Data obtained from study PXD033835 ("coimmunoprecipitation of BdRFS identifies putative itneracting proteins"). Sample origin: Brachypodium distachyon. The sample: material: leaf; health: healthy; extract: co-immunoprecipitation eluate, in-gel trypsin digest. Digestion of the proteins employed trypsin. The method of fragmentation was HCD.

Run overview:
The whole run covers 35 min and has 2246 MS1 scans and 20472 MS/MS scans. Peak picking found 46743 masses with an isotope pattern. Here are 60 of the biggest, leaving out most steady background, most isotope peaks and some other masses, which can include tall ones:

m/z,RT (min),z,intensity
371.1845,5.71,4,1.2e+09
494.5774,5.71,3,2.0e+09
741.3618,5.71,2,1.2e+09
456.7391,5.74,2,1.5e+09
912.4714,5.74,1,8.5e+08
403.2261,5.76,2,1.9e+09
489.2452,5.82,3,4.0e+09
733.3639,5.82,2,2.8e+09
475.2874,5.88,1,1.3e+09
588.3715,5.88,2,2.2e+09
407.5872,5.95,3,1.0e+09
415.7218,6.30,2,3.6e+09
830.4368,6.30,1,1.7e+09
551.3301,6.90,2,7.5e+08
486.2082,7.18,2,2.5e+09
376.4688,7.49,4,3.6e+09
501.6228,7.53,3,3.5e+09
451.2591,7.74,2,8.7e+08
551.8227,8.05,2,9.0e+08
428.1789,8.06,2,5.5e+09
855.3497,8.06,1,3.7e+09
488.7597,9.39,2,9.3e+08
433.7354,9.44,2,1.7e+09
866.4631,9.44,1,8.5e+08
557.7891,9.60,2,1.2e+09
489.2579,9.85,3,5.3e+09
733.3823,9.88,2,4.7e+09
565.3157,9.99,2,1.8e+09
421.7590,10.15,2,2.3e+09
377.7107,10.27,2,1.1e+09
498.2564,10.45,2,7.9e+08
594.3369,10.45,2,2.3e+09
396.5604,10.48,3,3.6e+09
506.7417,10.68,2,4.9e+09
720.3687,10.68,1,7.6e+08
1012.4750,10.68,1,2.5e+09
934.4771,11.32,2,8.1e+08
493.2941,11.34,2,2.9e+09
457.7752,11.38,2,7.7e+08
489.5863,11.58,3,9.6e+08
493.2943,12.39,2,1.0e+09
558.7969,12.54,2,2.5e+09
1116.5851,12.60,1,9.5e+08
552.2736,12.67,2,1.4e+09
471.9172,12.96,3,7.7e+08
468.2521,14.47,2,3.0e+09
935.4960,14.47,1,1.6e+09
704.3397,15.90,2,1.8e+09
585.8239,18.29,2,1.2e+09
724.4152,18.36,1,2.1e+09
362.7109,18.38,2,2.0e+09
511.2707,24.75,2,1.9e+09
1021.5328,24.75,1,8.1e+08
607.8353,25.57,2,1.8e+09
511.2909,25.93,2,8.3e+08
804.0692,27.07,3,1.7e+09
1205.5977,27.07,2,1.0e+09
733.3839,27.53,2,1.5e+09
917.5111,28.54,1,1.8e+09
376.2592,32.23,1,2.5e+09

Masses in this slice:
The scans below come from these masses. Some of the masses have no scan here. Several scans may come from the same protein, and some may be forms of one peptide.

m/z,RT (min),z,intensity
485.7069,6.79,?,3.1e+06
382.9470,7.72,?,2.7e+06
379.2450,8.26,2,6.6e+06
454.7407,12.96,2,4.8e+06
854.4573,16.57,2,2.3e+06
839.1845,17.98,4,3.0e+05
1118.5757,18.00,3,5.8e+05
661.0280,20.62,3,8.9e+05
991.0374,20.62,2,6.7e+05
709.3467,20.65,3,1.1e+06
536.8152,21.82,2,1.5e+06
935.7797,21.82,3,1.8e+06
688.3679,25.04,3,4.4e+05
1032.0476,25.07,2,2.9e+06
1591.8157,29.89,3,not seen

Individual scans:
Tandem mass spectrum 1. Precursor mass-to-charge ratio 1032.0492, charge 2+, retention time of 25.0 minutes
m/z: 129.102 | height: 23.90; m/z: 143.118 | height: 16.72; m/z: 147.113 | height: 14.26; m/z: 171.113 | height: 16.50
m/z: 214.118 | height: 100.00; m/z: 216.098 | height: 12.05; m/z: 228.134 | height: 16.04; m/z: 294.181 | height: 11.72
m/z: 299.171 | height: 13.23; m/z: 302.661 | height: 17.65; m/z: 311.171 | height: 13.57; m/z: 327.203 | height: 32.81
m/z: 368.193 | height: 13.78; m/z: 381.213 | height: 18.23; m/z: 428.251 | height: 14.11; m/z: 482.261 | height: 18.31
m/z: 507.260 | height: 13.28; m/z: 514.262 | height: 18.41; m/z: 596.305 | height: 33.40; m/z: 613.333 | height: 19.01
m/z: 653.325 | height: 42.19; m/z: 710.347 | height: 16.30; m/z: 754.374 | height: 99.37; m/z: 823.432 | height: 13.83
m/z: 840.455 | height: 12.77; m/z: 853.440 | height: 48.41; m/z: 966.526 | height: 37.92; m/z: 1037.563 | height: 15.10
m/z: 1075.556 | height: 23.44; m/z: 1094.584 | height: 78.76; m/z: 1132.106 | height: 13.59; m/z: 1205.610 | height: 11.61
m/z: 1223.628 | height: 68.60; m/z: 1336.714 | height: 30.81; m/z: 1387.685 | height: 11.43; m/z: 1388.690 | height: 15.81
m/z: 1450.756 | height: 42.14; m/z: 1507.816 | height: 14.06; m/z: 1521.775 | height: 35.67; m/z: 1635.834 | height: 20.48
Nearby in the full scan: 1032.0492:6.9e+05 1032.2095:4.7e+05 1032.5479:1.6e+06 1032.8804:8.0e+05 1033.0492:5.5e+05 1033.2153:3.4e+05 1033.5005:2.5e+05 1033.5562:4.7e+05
Top candidate: VNLTNANLEGALVTGNTSFK (very high, 99%)
Peak assignments: [(129.102, "y1-H2O"), (147.113, "y1"), (214.118, "b2"), (216.098, "int(TN)"), (228.134, "int(NL)"), (294.181, "y2"), (299.171, "int(ANL)"), (327.203, "b3"), (381.213, "y3"), (428.251, "b4"), (482.261, "y4"), (596.305, "y5"), (613.333, "b6"), (653.325, "y6"), (710.347, "b7-NH3"), (754.374, "y7"), (823.432, "b8-NH3"), (840.455, "b8"), (853.440, "y8"), (966.526, "y9"), (1037.563, "y10"), (1094.584, "y11"), (1205.610, "y12-H2O"), (1223.628, "y12"), (1336.714, "y13"), (1450.756, "y14"), (1635.834, "y16")]

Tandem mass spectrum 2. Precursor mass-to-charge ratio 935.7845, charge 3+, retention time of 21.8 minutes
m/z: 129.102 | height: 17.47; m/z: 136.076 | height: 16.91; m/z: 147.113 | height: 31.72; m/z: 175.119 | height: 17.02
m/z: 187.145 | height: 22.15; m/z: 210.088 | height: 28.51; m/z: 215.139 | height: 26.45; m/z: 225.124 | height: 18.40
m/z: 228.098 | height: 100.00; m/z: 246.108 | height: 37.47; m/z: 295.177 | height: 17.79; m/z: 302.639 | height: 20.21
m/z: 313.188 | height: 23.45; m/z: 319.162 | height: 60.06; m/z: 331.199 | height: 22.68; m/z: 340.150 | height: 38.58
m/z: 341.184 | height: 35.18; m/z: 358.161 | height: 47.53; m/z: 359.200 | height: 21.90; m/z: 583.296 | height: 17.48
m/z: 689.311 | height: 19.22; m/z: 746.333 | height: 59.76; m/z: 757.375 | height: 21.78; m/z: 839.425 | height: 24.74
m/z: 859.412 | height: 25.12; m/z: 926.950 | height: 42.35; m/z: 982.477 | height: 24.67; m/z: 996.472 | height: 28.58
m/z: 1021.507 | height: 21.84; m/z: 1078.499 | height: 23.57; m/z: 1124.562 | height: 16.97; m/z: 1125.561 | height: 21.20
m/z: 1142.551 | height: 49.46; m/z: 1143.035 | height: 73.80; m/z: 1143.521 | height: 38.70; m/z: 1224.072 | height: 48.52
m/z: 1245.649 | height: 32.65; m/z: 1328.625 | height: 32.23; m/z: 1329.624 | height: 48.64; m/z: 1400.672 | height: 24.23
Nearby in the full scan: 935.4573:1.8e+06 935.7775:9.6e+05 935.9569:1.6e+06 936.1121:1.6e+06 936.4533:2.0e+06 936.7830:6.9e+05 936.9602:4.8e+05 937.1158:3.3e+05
Top candidate: GSTIYGADFTDVPLRDDQRDYLC[Carbamidomethyl]K (high, 90%)
Peak assignments: [(129.102, "y1-H2O"), (136.076, "Imm-Y"), (147.113, "y1"), (228.098, "b3-H2O"), (246.108, "b3"), (331.199, "a4"), (341.184, "b4-H2O"), (359.200, "b4"), (583.296, "y4"), (839.425, "y13²⁺"), (982.477, "y7"), (1078.499, "y17²⁺"), (1142.551, "y19²⁺"), (1224.072, "y20²⁺")]
Probable co-eluting peptide: ELDLAGFQHLGGPTDGDK/2 at m/z 935.46, with y3 319.162, b3 358.161, y7 689.311, y8 746.333, y9 859.412, y10 996.472, y13 1328.625

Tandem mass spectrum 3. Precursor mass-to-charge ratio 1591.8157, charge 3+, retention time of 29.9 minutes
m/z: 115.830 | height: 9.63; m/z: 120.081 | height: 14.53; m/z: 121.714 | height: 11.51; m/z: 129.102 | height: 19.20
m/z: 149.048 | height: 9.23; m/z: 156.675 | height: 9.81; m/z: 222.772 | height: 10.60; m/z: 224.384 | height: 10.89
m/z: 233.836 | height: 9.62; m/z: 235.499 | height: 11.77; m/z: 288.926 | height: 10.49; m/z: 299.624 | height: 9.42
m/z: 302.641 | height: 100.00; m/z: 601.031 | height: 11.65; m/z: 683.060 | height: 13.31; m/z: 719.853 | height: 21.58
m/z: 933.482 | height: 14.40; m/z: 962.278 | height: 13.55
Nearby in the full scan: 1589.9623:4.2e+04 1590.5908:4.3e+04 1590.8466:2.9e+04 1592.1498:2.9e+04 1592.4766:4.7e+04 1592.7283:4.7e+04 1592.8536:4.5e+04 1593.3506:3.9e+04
Top candidate: no confident match

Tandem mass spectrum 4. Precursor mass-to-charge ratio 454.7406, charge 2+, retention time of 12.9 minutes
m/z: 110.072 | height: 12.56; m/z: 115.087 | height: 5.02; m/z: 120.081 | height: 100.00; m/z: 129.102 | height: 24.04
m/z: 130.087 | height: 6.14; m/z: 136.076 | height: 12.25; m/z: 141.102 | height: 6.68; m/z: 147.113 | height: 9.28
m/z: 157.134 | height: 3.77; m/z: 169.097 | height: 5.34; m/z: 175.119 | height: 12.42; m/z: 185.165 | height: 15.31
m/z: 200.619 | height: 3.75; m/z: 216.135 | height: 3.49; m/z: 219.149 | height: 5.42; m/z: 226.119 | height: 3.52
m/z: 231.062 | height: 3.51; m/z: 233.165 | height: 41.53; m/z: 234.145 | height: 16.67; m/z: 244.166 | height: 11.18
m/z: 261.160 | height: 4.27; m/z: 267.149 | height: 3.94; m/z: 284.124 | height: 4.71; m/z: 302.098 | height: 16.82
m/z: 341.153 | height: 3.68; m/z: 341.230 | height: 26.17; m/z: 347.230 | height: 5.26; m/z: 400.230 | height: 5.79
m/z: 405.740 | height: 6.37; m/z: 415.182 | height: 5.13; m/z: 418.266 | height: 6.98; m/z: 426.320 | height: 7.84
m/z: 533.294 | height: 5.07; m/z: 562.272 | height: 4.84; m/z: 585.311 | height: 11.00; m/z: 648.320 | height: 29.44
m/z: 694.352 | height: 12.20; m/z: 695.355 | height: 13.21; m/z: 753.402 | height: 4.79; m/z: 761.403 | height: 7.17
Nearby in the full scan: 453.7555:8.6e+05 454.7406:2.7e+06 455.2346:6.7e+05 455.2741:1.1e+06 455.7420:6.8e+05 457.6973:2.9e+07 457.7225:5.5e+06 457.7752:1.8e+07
Top candidate: FIDDALSK (very high, 99%)
Peak assignments: [(120.081, "Imm-F"), (129.102, "y1-H2O"), (130.087, "y1-NH3"), (147.113, "y1"), (216.135, "y2-H2O"), (231.062, "int(DD)"), (233.165, "a2"), (234.145, "y2"), (261.160, "b2"), (267.149, "y5²⁺"), (302.098, "int(DDA)"), (347.230, "y3"), (415.182, "int(IDDA)"), (418.266, "y4"), (533.294, "y5"), (648.320, "y6"), (761.403, "y7")]

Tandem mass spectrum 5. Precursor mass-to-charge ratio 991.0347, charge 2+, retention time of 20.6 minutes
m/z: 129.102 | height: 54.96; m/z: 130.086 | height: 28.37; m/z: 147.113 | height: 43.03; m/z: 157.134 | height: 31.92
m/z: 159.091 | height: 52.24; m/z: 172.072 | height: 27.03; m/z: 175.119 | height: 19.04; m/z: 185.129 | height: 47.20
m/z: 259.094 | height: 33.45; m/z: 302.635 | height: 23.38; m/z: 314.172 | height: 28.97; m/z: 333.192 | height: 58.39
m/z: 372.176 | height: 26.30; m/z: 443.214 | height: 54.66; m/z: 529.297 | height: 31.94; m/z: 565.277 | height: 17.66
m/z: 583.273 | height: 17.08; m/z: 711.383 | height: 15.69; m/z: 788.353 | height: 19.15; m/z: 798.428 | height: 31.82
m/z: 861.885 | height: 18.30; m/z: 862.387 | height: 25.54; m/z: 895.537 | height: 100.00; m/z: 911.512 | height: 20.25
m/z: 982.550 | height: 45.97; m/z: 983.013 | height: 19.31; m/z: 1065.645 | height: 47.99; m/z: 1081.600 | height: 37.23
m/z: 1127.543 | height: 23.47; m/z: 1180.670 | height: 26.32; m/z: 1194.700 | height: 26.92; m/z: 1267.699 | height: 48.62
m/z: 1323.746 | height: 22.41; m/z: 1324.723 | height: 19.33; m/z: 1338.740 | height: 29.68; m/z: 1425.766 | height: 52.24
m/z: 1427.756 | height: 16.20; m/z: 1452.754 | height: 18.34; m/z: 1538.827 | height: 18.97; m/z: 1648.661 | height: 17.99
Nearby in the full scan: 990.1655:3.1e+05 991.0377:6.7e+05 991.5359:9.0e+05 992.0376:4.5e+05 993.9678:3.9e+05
Top candidate: ALEELSASDGLPLRPGVEK (very high, 99%)
Peak assignments: [(129.102, "y1-H2O"), (130.086, "y1-NH3"), (147.113, "y1"), (157.134, "a2"), (185.129, "b2"), (259.094, "int(EE)"), (314.172, "b3"), (372.176, "int(LEE)"), (443.214, "b4"), (529.297, "y5"), (895.537, "y8"), (1065.645, "y10"), (1180.670, "y11"), (1267.699, "y12"), (1338.740, "y13"), (1425.766, "y14"), (1452.754, "b14")]

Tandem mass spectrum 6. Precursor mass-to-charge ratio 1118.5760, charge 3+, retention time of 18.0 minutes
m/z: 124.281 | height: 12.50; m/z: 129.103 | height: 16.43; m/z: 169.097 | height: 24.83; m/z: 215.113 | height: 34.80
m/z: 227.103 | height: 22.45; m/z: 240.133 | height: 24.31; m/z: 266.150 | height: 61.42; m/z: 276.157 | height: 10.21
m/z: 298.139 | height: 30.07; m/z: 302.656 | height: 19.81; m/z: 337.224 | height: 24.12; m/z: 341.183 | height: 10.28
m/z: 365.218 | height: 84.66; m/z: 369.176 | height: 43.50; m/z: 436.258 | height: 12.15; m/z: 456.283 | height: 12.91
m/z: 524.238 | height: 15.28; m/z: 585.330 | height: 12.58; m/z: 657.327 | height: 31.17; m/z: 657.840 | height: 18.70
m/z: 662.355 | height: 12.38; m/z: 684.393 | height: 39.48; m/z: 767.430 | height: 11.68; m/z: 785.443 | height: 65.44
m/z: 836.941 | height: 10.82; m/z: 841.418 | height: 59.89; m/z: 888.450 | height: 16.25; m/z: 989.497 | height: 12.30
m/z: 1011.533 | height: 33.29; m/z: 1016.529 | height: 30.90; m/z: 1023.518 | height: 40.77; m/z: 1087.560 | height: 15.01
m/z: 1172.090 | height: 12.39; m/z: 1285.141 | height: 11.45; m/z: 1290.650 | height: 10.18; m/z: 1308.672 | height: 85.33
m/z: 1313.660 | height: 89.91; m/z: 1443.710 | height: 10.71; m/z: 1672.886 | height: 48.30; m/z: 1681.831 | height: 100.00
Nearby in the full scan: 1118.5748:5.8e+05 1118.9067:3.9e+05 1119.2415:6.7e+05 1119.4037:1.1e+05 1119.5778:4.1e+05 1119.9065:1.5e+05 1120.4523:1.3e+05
Top candidate: KVEVEVTPEPEAPPAVPAAEPEAPAKDVTEEK (high, 90%)
Peak assignments: [(129.103, "y1-H2O"), (169.097, "int(AP)"), (227.103, "int(PE)"), (240.133, "int(PAA)"), (266.150, "int(APP)"), (276.157, "y2"), (298.139, "int(PEA)"), (365.218, "int(PPAV)"), (369.176, "int(PAAE)"), (436.258, "int(PAVPA)"), (456.283, "b4"), (524.238, "int(PEPEA)"), (585.330, "b5"), (657.327, "y12²⁺"), (684.393, "b6"), (767.430, "b7-H2O"), (785.443, "b7"), (836.941, "b16²⁺"), (841.418, "y16²⁺"), (1011.533, "b9"), (1016.529, "y9"), (1023.518, "y20²⁺"), (1087.560, "y10"), (1172.090, "y23²⁺"), (1285.141, "y25²⁺"), (1290.650, "b12-H2O"), (1308.672, "b12"), (1313.660, "y12"), (1672.886, "b16"), (1681.831, "y16")]

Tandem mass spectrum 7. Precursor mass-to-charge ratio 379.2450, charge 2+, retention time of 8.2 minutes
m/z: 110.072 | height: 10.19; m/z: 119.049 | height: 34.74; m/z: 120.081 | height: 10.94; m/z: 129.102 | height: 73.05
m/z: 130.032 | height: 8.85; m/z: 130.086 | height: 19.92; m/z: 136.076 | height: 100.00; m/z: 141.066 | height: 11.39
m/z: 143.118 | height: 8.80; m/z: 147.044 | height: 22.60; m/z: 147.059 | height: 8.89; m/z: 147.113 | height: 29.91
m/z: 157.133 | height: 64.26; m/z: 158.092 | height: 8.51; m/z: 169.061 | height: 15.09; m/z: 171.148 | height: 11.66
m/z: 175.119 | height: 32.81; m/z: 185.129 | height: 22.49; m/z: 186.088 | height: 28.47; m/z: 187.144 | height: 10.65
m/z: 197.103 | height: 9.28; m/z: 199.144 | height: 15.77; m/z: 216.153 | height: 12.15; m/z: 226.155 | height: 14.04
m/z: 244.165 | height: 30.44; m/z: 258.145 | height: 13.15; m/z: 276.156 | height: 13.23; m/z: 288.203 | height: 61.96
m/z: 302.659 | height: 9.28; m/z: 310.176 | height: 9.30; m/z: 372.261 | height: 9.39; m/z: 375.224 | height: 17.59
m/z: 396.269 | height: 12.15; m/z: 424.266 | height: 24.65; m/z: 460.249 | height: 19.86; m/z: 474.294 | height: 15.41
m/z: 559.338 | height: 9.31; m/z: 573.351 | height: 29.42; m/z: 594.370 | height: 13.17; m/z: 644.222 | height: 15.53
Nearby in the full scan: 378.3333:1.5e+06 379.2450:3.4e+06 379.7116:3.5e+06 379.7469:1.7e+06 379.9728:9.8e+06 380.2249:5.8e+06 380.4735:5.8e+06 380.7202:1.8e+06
Top candidate: ALVVVEK (high, 90%)
Peak assignments: [(129.102, "y1-H2O"), (130.086, "y1-NH3"), (147.113, "y1"), (157.133, "a2"), (185.129, "b2"), (258.145, "y2-H2O"), (276.156, "y2"), (375.224, "y3"), (474.294, "y4")]

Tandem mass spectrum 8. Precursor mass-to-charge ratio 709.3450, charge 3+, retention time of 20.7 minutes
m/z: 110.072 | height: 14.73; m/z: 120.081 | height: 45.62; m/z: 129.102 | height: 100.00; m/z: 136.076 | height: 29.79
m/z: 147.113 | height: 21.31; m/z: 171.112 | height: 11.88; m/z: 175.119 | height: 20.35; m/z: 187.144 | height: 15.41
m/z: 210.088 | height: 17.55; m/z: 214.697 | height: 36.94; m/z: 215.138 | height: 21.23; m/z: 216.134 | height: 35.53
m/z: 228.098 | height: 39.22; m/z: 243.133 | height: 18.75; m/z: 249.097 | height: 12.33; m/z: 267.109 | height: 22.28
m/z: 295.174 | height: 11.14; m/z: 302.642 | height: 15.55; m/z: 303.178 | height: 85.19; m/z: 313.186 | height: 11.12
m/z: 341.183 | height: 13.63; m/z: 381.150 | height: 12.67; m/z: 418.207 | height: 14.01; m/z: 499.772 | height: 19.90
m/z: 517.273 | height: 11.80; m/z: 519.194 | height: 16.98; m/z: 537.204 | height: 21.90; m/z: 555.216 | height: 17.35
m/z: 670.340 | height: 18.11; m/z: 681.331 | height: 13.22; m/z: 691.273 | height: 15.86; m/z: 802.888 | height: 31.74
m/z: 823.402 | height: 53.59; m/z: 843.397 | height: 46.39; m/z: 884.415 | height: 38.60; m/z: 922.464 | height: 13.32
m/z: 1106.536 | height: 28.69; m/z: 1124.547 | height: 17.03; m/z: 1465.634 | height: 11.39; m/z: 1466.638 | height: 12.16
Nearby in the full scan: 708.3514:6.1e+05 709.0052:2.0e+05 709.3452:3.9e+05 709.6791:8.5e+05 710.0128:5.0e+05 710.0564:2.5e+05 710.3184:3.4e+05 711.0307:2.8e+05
Against scan 2, this peptide measures about 679.32 Da lighter. Moved by the same mass, divided by the ion's charge: scan 2's y13²⁺ to 499.772 (y8²⁺ here), y19²⁺ to 802.888 (y14²⁺ here), y20²⁺ to 884.415 (y15²⁺ here).
Top candidate: GSTIYGADFTDVPLRDDQR (high, 90%)
Peak assignments: [(120.081, "Imm-F"), (136.076, "Imm-Y"), (175.119, "y1"), (228.098, "b3-H2O"), (303.178, "y2"), (341.183, "b4-H2O"), (418.207, "y3"), (499.772, "y8²⁺"), (681.331, "y11²⁺"), (802.888, "y14²⁺"), (884.415, "y15²⁺")]

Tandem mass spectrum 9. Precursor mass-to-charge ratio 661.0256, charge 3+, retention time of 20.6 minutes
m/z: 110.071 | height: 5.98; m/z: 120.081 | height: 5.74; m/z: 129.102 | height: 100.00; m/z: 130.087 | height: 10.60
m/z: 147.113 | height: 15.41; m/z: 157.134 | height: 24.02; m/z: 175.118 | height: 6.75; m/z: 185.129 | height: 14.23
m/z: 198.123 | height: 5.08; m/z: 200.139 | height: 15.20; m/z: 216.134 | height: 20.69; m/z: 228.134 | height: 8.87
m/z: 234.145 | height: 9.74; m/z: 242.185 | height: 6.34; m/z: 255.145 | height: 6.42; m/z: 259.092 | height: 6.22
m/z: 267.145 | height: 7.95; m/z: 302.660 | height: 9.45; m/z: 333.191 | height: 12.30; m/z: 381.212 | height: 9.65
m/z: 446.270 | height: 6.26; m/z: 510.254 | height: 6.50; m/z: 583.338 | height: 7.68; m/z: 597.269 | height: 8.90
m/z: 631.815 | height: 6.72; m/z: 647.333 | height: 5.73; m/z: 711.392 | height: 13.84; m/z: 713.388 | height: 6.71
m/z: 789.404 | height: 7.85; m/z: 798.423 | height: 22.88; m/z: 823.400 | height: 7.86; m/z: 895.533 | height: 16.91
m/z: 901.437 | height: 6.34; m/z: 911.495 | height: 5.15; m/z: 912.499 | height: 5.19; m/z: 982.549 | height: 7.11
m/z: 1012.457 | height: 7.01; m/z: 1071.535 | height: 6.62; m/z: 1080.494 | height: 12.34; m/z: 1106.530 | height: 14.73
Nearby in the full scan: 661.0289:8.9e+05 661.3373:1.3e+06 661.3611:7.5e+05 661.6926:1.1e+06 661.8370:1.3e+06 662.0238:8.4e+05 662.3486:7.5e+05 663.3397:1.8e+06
Same neutral mass as scan 5, at another charge and at about the same time. The peaks in common include that scan's b2, y1 and y8.
Top candidate: ALEELSASDGLPLRPGVEK (low, 60%)
Peak assignments: [(129.102, "y1-H2O"), (130.087, "y1-NH3"), (147.113, "y1"), (157.134, "a2"), (185.129, "b2"), (713.388, "y14²⁺"), (895.533, "y8")]

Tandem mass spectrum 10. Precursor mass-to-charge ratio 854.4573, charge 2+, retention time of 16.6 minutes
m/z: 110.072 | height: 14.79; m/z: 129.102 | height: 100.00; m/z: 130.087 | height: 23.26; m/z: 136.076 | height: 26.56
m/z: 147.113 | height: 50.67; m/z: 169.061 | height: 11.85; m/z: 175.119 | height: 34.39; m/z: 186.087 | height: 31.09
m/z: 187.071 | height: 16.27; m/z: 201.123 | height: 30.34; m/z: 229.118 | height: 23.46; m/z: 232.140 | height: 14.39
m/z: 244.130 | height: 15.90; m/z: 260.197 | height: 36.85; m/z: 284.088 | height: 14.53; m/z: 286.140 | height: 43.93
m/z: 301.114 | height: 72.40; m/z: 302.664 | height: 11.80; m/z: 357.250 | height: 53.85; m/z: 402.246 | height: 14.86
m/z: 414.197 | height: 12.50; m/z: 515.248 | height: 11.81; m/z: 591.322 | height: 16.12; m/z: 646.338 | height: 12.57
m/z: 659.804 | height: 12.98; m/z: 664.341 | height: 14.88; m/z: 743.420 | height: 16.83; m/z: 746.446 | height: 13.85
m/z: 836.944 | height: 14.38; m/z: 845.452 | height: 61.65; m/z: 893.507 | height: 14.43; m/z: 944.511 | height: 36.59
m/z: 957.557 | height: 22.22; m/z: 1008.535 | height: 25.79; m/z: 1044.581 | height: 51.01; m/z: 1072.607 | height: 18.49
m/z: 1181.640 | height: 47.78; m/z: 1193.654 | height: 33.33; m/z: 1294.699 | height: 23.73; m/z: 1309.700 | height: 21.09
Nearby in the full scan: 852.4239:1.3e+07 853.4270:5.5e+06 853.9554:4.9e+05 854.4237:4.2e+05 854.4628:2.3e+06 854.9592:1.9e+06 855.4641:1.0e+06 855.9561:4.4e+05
Top candidate: GQDLTGKDFSGQTLIK (high, 90%)
Peak assignments: [(129.102, "y1-H2O"), (130.087, "y1-NH3"), (147.113, "y1"), (169.061, "b2-NH3"), (186.087, "b2"), (201.123, "int(DL-CO)"), (229.118, "int(DL)"), (244.130, "int(KD)"), (260.197, "y2"), (284.088, "b3-NH3"), (301.114, "b3"), (414.197, "b4"), (515.248, "b5"), (659.804, "b13-NH3²⁺"), (746.446, "y7"), (845.452, "precursor-H2O²⁺"), (893.507, "y8"), (1008.535, "y9"), (1193.654, "y11"), (1294.699, "y12")]

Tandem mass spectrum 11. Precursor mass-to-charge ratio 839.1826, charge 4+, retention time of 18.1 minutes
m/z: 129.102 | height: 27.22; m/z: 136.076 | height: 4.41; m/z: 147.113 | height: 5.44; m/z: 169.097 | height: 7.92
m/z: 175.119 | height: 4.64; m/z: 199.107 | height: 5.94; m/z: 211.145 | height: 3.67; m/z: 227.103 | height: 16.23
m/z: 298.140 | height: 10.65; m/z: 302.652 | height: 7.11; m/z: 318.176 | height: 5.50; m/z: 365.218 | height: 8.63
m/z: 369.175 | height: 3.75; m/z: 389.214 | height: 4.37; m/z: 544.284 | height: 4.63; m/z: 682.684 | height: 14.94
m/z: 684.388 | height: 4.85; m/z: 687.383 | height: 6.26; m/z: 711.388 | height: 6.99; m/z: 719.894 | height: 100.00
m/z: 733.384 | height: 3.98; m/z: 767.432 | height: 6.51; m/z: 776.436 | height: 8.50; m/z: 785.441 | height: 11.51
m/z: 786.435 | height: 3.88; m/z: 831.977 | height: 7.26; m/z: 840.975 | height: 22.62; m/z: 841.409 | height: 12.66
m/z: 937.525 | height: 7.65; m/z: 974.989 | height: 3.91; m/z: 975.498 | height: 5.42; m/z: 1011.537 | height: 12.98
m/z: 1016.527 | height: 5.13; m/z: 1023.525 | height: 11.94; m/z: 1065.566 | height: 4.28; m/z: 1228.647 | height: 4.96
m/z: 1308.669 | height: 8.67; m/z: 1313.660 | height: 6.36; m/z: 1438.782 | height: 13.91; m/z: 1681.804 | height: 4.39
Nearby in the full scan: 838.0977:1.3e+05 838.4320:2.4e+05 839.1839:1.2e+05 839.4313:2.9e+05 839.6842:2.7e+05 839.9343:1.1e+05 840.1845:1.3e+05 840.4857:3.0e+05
Same neutral mass as scan 6, in a different charge state and at about the same time. The peaks in common include scan 6's b6, b7, b9, b12, y9, y12 and y20²⁺.
Top candidate: KVEVEVTPEPEAPPAVPAAEPEAPAKDVTEEK (high, 90%)
Peak assignments: [(129.102, "y1-H2O"), (147.113, "y1"), (211.145, "b2-NH3"), (298.140, "int(PEA)"), (365.218, "int(PPAV)"), (369.175, "int(PAAE)"), (544.284, "y10²⁺"), (682.684, "y20³⁺"), (684.388, "b6"), (767.432, "b7-H2O"), (785.441, "b7"), (974.989, "y19²⁺"), (975.498, "y19²⁺ isotope"), (1011.537, "b9"), (1016.527, "y9"), (1023.525, "y20²⁺"), (1308.669, "b12"), (1313.660, "y12")]

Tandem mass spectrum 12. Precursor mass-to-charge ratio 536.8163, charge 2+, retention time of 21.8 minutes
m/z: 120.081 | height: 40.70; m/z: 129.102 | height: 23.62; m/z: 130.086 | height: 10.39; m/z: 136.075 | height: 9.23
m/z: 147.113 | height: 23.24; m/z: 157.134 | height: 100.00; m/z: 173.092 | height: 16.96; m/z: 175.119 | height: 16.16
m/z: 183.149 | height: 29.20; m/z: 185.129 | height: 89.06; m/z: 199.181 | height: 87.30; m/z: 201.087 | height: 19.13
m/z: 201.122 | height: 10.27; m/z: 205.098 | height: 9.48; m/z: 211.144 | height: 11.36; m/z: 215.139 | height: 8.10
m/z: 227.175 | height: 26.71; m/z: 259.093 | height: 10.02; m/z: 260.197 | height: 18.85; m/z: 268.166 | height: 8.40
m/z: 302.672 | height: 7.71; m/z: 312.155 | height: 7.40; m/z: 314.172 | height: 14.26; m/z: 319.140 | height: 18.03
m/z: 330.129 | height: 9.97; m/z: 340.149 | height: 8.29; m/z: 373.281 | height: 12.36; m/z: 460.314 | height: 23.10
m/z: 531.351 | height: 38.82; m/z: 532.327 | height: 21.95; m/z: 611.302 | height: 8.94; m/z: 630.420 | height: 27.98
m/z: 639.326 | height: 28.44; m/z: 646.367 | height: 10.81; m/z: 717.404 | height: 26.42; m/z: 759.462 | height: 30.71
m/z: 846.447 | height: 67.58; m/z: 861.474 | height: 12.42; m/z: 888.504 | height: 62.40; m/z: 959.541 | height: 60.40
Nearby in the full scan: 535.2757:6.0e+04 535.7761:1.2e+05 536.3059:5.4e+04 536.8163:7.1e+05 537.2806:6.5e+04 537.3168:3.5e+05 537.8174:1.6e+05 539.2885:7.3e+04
Top candidate: IAEEVASLLK (very high, 99%)
Peak assignments: [(129.102, "y1-H2O"), (130.086, "y1-NH3"), (147.113, "y1"), (157.134, "a2"), (173.092, "int(AE-CO)"), (185.129, "b2"), (199.181, "int(LL-CO)"), (201.087, "int(AE)"), (201.122, "int(SL)"), (227.175, "int(LL)"), (259.093, "int(EE)"), (260.197, "y2"), (314.172, "b3"), (330.129, "int(AEE)"), (373.281, "y3"), (460.314, "y4"), (531.351, "y5"), (630.420, "y6"), (759.462, "y7"), (888.504, "y8"), (959.541, "y9")]

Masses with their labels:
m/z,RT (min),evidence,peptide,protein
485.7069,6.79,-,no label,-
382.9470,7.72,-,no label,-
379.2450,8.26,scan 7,ALVVVEK,Remorin C-terminal domain-containing protein (I1J014)
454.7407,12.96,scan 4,FIDDALSK,Haloacid dehalogenase-like hydrolase domain-containing protein (A0A0Q3P9P9)
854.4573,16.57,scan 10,GQDLTGKDFSGQTLIK,Uncharacterized protein (I1HBX6)
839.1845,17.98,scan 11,KVEVEVTPEPEAPPAVPAAEPEAPAKDVTEEK,Remorin C-terminal domain-containing protein (I1J014)
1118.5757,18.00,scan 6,KVEVEVTPEPEAPPAVPAAEPEAPAKDVTEEK,Remorin C-terminal domain-containing protein (I1J014)
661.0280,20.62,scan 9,ALEELSASDGLPLRPGVEK (uncertain),"Haloacid dehalogenase-like hydrolase domain-containing protein (A0A0Q3P9P9), if the peptide is right"
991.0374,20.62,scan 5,ALEELSASDGLPLRPGVEK,Haloacid dehalogenase-like hydrolase domain-containing protein (A0A0Q3P9P9)
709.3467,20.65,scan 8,GSTIYGADFTDVPLRDDQR,Uncharacterized protein (I1HBX6)
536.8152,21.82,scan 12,IAEEVASLLK,Haloacid dehalogenase-like hydrolase domain-containing protein (A0A0Q3P9P9)
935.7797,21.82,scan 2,GSTIYGADFTDVPLRDDQRDYLC[Carbamidomethyl]K,Uncharacterized protein (I1HBX6)
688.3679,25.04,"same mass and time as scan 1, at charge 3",VNLTNANLEGALVTGNTSFK,Uncharacterized protein (I1HBX6)
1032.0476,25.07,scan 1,VNLTNANLEGALVTGNTSFK,Uncharacterized protein (I1HBX6)
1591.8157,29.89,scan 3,no label,-

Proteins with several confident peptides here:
- Scans 1, 2, 8 and 10: 4 peptides of Uncharacterized protein (LOC100832450, I1HBX6). These scans cover residues 71-86 and 137-180 of its 200 residues.
- Scans 4, 5 and 12: 3 peptides of Haloacid dehalogenase-like hydrolase domain-containing protein (LOC100829963, A0A0Q3P9P9). These scans cover residues 160-186 and 264-273 of its 377 residues. Scan 9 may belong here too.
- Scans 6, 7 and 11: 2 peptides of Remorin C-terminal domain-containing protein (LOC100841796, I1J014). These scans cover residues 8-39 and 59-65 of its 207 residues.